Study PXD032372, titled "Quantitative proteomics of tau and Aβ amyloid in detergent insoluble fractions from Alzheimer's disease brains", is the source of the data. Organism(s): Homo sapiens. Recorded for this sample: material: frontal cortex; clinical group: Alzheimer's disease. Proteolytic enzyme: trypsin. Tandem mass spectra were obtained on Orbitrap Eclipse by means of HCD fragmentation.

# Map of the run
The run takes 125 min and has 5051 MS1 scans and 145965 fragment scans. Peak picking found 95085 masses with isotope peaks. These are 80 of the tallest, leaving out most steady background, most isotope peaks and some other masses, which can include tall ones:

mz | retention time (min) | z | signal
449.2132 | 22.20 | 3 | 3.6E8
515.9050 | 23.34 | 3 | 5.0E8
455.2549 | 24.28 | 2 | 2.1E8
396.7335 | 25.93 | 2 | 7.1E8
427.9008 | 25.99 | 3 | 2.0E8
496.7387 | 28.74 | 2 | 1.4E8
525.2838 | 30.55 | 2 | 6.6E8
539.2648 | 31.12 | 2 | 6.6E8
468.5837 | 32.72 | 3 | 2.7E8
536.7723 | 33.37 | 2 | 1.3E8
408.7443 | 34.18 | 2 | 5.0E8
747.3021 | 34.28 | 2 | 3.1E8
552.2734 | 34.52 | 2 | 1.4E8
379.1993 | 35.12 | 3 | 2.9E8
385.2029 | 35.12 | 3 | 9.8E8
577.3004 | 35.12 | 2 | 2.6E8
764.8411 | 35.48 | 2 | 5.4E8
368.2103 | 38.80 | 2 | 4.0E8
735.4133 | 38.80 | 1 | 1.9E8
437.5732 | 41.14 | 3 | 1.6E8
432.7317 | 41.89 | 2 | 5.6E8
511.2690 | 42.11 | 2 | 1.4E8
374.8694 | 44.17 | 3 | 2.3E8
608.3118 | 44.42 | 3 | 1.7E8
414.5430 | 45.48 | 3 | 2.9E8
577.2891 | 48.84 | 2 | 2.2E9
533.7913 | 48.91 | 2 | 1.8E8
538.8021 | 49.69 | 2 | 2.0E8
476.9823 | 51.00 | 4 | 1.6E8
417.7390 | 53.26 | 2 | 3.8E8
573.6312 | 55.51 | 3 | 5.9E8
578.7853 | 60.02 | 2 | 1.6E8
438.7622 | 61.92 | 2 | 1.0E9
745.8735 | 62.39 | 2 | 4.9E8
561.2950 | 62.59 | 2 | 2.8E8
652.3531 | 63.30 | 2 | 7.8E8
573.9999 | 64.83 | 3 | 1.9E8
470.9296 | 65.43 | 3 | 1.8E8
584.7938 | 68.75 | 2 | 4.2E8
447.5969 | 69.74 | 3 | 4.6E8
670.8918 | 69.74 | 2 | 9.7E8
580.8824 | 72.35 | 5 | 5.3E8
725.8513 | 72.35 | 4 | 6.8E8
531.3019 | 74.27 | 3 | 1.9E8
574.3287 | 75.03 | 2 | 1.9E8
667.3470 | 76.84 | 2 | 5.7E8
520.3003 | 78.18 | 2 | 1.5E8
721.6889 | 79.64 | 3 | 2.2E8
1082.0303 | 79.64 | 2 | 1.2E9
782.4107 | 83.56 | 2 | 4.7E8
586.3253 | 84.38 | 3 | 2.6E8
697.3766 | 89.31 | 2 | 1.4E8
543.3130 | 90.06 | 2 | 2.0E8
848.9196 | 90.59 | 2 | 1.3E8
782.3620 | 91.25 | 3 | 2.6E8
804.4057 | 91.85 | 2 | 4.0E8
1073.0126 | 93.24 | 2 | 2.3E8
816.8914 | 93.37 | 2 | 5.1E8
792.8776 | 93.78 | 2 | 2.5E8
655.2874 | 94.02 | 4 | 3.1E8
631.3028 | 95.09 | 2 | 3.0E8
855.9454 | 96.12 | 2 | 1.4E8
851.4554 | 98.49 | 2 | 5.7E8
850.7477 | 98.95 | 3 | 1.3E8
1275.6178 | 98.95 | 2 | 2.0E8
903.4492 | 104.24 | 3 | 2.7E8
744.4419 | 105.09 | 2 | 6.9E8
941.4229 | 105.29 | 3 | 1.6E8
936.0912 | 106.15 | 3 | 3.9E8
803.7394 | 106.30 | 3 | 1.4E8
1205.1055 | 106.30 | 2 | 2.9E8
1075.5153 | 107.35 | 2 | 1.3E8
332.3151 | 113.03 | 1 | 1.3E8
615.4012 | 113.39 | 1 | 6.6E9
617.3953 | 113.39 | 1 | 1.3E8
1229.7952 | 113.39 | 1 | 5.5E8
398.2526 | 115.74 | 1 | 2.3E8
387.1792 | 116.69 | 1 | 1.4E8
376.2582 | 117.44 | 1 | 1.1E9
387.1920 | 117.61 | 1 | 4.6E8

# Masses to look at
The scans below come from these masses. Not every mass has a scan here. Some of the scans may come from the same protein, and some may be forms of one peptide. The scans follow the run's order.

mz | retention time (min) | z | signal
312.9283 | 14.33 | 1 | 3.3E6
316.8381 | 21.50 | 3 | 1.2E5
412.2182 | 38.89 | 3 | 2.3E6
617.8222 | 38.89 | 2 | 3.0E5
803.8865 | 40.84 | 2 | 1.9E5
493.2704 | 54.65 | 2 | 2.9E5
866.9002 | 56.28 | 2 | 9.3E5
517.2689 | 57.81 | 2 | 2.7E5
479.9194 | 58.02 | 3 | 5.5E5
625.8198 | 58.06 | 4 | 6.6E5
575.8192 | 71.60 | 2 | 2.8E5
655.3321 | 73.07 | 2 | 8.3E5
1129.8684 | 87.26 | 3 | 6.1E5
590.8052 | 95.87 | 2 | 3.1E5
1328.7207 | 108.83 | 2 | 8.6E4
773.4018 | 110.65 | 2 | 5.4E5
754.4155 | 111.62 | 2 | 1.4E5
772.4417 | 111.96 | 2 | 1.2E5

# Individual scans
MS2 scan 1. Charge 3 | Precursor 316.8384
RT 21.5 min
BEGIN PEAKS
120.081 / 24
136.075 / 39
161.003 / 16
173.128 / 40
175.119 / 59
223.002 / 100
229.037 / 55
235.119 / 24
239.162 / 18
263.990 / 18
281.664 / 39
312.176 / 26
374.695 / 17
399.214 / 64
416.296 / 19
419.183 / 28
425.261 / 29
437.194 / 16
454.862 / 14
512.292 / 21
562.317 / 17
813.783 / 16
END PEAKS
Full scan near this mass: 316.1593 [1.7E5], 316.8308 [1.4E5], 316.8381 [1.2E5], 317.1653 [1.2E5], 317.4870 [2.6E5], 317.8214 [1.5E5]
Peptide call: SLDAHLHR (prob. 99%)
Annotation:
a2 173.128
y1 175.119
y4^2+ 281.664
y2 312.176
y6^2+ 374.695
y3 425.261
y4 562.317

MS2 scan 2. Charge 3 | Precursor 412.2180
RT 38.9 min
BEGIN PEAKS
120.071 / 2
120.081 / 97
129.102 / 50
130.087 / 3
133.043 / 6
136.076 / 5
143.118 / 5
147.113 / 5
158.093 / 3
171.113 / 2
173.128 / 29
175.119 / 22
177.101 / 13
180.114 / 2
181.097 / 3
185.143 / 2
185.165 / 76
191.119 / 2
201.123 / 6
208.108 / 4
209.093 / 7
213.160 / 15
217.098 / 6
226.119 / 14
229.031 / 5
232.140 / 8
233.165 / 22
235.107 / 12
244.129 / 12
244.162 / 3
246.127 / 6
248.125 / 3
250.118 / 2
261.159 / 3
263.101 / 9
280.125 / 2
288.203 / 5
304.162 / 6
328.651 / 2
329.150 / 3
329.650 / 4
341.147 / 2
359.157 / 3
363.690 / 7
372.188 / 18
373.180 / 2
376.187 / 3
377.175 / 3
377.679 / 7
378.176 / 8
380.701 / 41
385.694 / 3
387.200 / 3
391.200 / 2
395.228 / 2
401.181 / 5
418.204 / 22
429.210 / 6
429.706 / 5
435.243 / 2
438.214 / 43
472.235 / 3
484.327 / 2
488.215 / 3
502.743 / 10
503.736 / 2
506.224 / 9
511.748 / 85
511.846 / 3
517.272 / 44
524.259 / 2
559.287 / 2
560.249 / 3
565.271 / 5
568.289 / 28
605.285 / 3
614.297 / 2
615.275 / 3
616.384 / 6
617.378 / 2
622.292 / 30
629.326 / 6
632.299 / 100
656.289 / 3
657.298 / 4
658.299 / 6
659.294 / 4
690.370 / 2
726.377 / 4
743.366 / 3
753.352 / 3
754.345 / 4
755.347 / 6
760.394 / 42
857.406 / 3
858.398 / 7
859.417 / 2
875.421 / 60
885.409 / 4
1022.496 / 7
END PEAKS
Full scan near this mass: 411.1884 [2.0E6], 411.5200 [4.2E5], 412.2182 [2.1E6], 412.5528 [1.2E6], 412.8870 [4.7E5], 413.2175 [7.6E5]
Peptide call: VLFDKDVNER (prob. 99%)
Annotation:
immonium F 120.081
y1-NH3 158.093
y1 175.119
a2 185.165
b2 213.160
LF-CO internal 233.165
FD-CO internal 235.107
DK internal 244.129
LF internal 261.159
FD internal 263.101
y2 304.162
DKD internal 359.157
y6-NH3^2+ 372.188
LFD internal 376.187
y6^2+ 380.701
FDK internal 391.200
y3-NH3 401.181
y3 418.204
y7-H2O^2+ 429.210
y7^2+ 438.214
y8-H2O^2+ 502.743
FDKD internal 506.224
y8^2+ 511.748
y4 517.272
y9-H2O^2+ 559.287
y9^2+ 568.289
y5-NH3 615.275
y5 632.299
y6-NH3 743.366
y6 760.394
y7-H2O 857.406
y7-NH3 858.398
y7 875.421
y8 1022.496

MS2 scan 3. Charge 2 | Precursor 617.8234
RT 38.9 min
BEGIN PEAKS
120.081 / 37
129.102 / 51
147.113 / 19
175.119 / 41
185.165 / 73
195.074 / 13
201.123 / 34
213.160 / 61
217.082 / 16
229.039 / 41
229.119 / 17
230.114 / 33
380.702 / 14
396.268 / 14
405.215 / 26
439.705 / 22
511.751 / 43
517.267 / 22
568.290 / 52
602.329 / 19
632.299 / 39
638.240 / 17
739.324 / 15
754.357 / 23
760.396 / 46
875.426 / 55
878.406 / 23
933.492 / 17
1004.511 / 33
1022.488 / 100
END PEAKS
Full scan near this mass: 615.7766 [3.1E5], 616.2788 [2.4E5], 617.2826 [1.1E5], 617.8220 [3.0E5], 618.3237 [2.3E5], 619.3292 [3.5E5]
Same neutral mass as scan 2, in a different charge state and at about the same time. The peaks in common include scan 2's y4, y5, y6, y6^2+, y7, y8, y8^2+ and y9^2+.
Peptide call: VLFDKDVNER (prob. 99%)
Annotation:
immonium F 120.081
y1 175.119
a2 185.165
b2 213.160
y6^2+ 380.702
y8^2+ 511.751
y4 517.267
y9^2+ 568.290
y5 632.299
y6 760.396
y7 875.426
y8 1022.488

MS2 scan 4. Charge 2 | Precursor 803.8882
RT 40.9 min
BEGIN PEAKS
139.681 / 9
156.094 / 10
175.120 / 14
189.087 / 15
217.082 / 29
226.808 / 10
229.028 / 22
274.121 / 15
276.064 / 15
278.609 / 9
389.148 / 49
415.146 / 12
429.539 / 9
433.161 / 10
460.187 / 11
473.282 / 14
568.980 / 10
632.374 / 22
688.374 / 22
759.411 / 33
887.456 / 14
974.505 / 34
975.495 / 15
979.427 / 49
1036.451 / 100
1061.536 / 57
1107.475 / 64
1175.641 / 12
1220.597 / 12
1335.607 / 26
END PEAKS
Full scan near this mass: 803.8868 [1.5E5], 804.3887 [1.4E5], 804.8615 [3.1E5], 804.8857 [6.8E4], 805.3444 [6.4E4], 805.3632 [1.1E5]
Peptide call: SEESLSSQASGAGLQR (prob. 99%)
Annotation:
y1 175.120
a2 189.087
b2 217.082
b4-H2O 415.146
b4 433.161
y4 473.282
y7 688.374
y8 759.411
y9 887.456
y10 974.505
y11 1061.536
Further peaks fit a co-eluting peptide: LC[Carbamidomethyl]DLAGPSSTESESR (2+, m/z 804.86): b2 274.121, b3 389.148, y9 979.427, y10 1036.451, y13 1335.607

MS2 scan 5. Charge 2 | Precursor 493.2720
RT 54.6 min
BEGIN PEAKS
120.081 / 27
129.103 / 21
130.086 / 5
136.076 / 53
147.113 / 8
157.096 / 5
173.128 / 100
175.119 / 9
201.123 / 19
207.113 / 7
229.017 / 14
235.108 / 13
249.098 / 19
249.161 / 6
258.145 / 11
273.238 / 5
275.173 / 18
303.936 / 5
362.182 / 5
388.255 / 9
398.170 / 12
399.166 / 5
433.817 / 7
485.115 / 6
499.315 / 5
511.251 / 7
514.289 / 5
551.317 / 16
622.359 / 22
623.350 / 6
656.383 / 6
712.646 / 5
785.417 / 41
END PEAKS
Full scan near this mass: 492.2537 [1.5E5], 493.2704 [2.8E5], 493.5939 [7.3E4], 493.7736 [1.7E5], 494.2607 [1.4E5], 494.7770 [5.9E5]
Peptide call: SLYAYIQK (prob. 99%)
Annotation:
y1-H2O 129.103
y1-NH3 130.086
immonium Y 136.076
y1 147.113
a2 173.128
b2 201.123
YA-CO internal 207.113
YA internal 235.108
y2-NH3 258.145
y2 275.173
y3 388.255
YAY internal 398.170
LYAY internal 511.251
y4 551.317
y5 622.359
y6 785.417

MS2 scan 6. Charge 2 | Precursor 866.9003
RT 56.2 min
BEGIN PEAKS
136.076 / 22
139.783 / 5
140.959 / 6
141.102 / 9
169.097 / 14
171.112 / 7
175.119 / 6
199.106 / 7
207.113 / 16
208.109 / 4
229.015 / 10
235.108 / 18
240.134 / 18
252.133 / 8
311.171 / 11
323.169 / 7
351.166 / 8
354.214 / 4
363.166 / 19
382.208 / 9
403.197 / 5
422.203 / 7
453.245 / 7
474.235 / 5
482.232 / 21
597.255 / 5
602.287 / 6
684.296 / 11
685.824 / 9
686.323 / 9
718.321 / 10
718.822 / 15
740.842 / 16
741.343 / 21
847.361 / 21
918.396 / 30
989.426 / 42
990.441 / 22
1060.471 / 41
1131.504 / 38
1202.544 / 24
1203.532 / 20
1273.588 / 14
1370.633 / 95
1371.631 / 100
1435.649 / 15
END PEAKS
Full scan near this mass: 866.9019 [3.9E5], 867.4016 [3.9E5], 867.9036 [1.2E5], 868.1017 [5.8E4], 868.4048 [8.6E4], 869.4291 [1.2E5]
Peptide call: YAQPAAAAAAYSDSYGR (prob. 99%)
Annotation:
immonium Y 136.076
PA-CO internal 141.102
PA internal 169.097
y1 175.119
a2 207.113
b2 235.108
PAA internal 240.134
PAAA internal 311.171
b3 363.166
PAAAA internal 382.208
PAAAAA internal 453.245
y4 482.232
y5 597.255
b6 602.287
y6 684.296
y14^2+ 685.824
y14^2+ M+1 686.323
y15-H2O^2+ 740.842
y15-NH3^2+ 741.343
y7 847.361
y8 918.396
y9 989.426
y10 1060.471
y11 1131.504
y12 1202.544
y13 1273.588
y14 1370.633
y14 M+1 1371.631

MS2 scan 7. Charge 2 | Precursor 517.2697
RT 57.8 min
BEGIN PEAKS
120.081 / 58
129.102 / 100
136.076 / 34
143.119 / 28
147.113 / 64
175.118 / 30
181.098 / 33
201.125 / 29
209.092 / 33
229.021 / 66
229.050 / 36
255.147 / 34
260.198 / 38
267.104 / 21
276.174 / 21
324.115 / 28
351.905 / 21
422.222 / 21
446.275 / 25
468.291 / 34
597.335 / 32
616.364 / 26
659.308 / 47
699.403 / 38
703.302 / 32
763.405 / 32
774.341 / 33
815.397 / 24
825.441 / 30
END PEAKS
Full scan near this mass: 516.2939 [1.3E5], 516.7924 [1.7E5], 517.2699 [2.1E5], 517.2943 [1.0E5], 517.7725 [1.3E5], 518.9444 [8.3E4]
Peptide call: [Gln->pyro-Glu]-QPDLEHALK (prob. 99%)
Annotation:
y1-H2O 129.102
y1 147.113
a2 181.098
b2 209.092
y2 260.198
b3 324.115
y4 468.291
y5 597.335
b6 703.302
b7 774.341
y7 825.441

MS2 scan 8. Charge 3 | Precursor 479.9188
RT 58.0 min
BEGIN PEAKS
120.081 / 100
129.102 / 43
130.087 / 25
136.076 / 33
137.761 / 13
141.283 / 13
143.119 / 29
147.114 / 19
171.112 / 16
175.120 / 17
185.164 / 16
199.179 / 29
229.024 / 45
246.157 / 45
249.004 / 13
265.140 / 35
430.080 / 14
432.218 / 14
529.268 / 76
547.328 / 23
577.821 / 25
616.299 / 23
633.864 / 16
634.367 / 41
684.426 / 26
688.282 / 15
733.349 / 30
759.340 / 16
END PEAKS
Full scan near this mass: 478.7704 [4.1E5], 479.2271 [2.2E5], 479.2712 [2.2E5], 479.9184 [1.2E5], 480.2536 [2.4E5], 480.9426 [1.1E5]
Peptide call: KFGLTFQSPADAR (prob. 99%)
Annotation:
immonium F 120.081
GL-CO internal 143.119
GL internal 171.112
y1 175.120
y2 246.157
y5^2+ 265.140
y4 432.218
y5 529.268
b5 547.328
y6 616.299

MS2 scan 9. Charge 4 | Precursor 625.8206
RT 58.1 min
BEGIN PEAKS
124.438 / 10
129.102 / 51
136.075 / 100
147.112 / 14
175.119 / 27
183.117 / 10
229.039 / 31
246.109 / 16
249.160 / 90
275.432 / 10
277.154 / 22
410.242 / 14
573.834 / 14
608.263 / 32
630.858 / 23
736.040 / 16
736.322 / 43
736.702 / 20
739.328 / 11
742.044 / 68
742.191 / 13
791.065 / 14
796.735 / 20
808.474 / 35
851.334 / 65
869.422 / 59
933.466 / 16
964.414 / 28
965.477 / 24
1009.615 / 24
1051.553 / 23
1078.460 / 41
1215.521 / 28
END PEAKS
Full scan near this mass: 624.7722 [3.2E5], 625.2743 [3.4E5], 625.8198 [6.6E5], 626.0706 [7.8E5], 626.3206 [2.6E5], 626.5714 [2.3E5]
Peptide call: IYSGTIKPQLAIHNIN[Deamidated]GNC[Carbamidomethyl]TER (prob. 70%); alternatively IYSGTIKPQLAIHNINGN[Deamidated]C[Carbamidomethyl]TER (prob. 15%)
Annotation, taking the likeliest candidate:
immonium Y 136.075
y1 175.119
SGT internal 246.109
a2 249.160
b2 277.154
PQLA internal 410.242
y10^2+ 608.263
y20^3+ 742.044
y7 851.334
y15^2+ 869.422
y16^2+ 933.466
y8 964.414
y9 1078.460
y10 1215.521

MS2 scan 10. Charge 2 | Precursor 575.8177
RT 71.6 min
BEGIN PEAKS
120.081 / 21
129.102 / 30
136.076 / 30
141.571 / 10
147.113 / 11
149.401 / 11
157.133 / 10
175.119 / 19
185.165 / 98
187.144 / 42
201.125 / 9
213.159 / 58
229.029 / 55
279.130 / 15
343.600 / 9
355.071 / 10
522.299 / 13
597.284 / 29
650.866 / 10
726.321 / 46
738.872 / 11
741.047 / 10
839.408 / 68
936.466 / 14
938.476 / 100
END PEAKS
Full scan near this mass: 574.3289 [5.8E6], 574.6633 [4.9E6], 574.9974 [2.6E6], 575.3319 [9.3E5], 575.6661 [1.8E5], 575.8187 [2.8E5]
Peptide call: LVVLEC[Carbamidomethyl]YVR (prob. 99%)
Annotation:
immonium Y 136.076
y1 175.119
a2 185.165
b2 213.159
y4 597.284
y5 726.321
y6 839.408
y7 938.476

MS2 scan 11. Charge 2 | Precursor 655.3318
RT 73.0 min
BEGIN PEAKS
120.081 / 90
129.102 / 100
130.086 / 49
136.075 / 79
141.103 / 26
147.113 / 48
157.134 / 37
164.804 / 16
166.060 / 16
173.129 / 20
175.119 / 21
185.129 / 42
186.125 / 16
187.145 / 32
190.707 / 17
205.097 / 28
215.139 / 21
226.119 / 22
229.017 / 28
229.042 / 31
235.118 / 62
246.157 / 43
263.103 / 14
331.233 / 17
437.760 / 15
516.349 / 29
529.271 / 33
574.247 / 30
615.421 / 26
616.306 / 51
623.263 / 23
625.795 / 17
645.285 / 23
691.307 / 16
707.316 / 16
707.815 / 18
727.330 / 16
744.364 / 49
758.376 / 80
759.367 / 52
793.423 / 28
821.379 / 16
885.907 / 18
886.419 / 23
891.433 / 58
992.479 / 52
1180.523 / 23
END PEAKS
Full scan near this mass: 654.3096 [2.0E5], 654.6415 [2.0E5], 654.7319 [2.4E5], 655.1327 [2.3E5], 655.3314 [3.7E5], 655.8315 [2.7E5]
Compared with scan 8, this peptide measures about 128.09 Da lighter. The peaks in common include that scan's y1, y2, y5 and y6.
Peptide call: FGLTFQSPADAR (prob. 99%)
Annotation:
immonium F 120.081
y1 175.119
b2 205.097
y2 246.157
y5 529.271
y6 616.306
y7 744.364
y8 891.433
y9 992.479

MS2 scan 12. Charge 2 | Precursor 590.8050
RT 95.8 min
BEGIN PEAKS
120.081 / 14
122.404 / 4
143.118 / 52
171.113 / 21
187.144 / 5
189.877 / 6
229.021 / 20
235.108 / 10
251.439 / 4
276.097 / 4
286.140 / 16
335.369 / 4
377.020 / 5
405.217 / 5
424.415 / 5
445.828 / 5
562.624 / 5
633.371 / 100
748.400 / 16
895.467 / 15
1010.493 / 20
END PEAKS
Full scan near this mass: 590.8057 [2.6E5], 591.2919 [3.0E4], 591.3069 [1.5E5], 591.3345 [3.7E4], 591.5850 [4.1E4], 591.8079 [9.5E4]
Peptide call: GLDFDPLTFR (prob. 90%)
Annotation:
immonium F 120.081
a2 143.118
b2 171.113
b3 286.140
y5 633.371
y6 748.400
y7 895.467
y8 1010.493

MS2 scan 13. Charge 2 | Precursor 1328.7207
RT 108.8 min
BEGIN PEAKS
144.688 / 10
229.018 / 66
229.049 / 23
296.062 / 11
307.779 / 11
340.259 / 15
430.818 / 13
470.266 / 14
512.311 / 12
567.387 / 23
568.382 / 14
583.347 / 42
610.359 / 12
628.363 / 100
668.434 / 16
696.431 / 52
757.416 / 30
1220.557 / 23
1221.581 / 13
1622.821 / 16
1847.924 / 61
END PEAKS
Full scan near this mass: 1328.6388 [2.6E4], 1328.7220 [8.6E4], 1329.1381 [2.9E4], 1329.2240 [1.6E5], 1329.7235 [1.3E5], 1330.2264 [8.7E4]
Peptide call: LLLAGVEIPEPVFFC[Carbamidomethyl]TIEPPSLSK (prob. 90%)
Annotation:
b3 340.259
b6 567.387
y6-H2O 610.359
y6 628.363
a7 668.434
b7 696.431
y7 757.416
y16 1847.924

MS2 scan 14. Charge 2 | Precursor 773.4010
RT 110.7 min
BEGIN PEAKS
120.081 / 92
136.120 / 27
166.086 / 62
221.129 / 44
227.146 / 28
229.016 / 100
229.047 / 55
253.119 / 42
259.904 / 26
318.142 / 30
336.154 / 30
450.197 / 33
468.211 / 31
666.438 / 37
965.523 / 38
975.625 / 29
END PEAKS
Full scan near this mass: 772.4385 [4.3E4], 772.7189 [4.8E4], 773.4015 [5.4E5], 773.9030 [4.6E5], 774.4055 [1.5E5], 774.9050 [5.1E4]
Peptide call: TFSLFQQLIQSSF (prob. 90%)
Annotation:
immonium F 120.081
y1 166.086
a2 221.129
y2 253.119
b3-H2O 318.142
b3 336.154
y4-H2O 450.197
y4 468.211

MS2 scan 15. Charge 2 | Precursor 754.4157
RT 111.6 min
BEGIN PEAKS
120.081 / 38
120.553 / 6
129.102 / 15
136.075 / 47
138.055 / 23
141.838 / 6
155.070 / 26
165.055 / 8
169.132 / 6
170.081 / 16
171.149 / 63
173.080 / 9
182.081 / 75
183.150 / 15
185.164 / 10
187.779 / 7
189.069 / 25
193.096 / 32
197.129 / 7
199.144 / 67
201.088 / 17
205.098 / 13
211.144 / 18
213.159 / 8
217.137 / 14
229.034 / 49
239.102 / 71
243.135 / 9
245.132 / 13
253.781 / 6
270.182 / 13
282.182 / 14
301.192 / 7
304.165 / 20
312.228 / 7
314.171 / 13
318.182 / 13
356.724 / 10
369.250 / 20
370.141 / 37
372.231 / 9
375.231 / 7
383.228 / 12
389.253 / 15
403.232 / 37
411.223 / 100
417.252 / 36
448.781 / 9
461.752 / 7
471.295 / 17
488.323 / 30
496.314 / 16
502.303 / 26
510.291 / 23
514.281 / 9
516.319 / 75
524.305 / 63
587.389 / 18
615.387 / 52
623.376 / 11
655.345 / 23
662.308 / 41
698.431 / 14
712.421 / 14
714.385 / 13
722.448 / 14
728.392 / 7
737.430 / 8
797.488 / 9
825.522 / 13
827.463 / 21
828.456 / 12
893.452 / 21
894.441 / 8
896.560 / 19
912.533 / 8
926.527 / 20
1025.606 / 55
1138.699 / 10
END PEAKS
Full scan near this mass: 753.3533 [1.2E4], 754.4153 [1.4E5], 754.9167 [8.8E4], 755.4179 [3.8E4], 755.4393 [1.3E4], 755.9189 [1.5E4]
Peptide call: VVIGFVPLAEIMGY (prob. 99%)
Annotation:
immonium F 120.081
immonium Y 136.075
a2 171.149
y1 182.081
b2 199.144
y2 239.102
VIG internal 270.182
PLA internal 282.182
GFV internal 304.165
b3 312.228
LAE internal 314.171
IGF internal 318.182
b4 369.250
y3 370.141
PLAE internal 411.223
VIGF internal 417.252
a5 488.323
b5 516.319
PLAEI internal 524.305
a6 587.389
b6 615.387
PLAEIM internal 655.345
b8 825.522
y8 893.452
b9 896.560
b10 1025.606
b11 1138.699

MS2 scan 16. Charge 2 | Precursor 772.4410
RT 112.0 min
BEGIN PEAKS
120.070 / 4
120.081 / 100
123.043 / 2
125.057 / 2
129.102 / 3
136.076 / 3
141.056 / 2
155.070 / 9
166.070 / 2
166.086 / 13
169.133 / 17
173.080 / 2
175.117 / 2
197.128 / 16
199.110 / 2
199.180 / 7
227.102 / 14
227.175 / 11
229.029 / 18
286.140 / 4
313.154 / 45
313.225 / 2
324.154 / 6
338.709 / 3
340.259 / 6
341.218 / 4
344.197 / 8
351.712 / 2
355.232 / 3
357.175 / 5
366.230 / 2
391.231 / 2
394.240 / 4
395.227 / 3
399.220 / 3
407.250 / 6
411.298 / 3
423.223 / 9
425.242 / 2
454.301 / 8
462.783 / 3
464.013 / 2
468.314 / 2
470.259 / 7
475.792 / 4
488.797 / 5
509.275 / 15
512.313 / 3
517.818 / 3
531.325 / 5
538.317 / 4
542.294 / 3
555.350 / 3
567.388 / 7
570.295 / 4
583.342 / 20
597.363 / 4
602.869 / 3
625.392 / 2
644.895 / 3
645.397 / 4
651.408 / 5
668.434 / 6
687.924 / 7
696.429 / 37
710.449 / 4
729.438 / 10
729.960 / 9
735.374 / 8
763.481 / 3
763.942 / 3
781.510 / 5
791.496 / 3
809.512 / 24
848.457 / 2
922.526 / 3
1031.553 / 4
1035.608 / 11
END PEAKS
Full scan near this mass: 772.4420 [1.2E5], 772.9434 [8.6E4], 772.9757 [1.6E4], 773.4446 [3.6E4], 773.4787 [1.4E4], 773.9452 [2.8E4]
Against scan 13, this peptide measures about 1112.56 Da lighter. The peaks in common include that scan's b3, b6 and b7. Moved by the same mass: that scan's y16 to 735.374 (y6 here).
Peptide call: LLLAGVEIPEPVFF (prob. 99%)
Annotation:
immonium F 120.081
y1 166.086
PV-CO internal 169.133
PV internal 197.128
a2 199.180
PE internal 227.102
b2 227.175
GVE internal 286.140
y2 313.154
PEP internal 324.154
b3 340.259
LAGV internal 341.218
PVF internal 344.197
LLAG internal 355.232
AGVE internal 357.175
GVEI internal 399.220
b4 411.298
PEPV internal 423.223
b5 468.314
y4 509.275
b6 567.388
PEPVF internal 570.295
a7 668.434
b7 696.429
y6 735.374
b8-H2O 791.496
b8 809.512
y7 848.457
b10 1035.608

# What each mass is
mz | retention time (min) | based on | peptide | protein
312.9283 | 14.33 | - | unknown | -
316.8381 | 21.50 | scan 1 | SLDAHLHR | ARHGAP33
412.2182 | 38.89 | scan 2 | VLFDKDVNER | STAT1
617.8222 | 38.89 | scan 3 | VLFDKDVNER | STAT1
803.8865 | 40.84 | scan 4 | SEESLSSQASGAGLQR | ARHGAP33
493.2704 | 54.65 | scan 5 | SLYAYIQK | PTPRS
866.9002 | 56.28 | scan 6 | YAQPAAAAAAYSDSYGR | RBFOX3
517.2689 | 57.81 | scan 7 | [Gln->pyro-Glu]-QPDLEHALK | GFM2
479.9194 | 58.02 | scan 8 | KFGLTFQSPADAR | SPRED2 (or a close relative)
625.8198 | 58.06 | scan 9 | IYSGTIKPQLAIHNIN[Deamidated]GNC[Carbamidomethyl]TER (site uncertain) | GFM2
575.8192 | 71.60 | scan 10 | LVVLEC[Carbamidomethyl]YVR | SPRED2
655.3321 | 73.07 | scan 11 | FGLTFQSPADAR | SPRED2 (or a close relative)
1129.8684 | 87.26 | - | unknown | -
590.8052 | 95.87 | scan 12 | GLDFDPLTFR | ARHGAP33
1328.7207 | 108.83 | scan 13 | LLLAGVEIPEPVFFC[Carbamidomethyl]TIEPPSLSK | GFM2
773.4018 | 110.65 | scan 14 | TFSLFQQLIQSSF | STAT1
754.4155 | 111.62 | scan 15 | VVIGFVPLAEIMGY | GFM2
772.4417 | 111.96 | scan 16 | LLLAGVEIPEPVFF | GFM2

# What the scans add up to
- Scans 1, 4 and 12: 3 peptides of Rho GTPase-activating protein 33 (ARHGAP33, O14559). These scans cover residues 105-112, 636-651 and 737-746 of its 1287 residues.
- Scans 2, 3 and 14: 2 peptides of Signal transducer and activator of transcription 1-alpha/beta (STAT1, P42224). These scans cover residues 305-317 and 362-371 of its 750 residues.
- Scans 7, 9, 13, 15 and 16: 5 peptides of Ribosome-releasing factor 2, mitochondrial (GFM2, Q969S9). These scans cover residues 388-409, 478-510 and 726-739 of its 779 residues.
- Scans 8, 10 and 11: 3 peptides of Sprouty-related, EVH1 domain-containing protein 2 (SPRED2, Q7Z698). These scans cover residues 68-76 and 97-109 of its 418 residues. 2 of the peptides could also come from a close relative.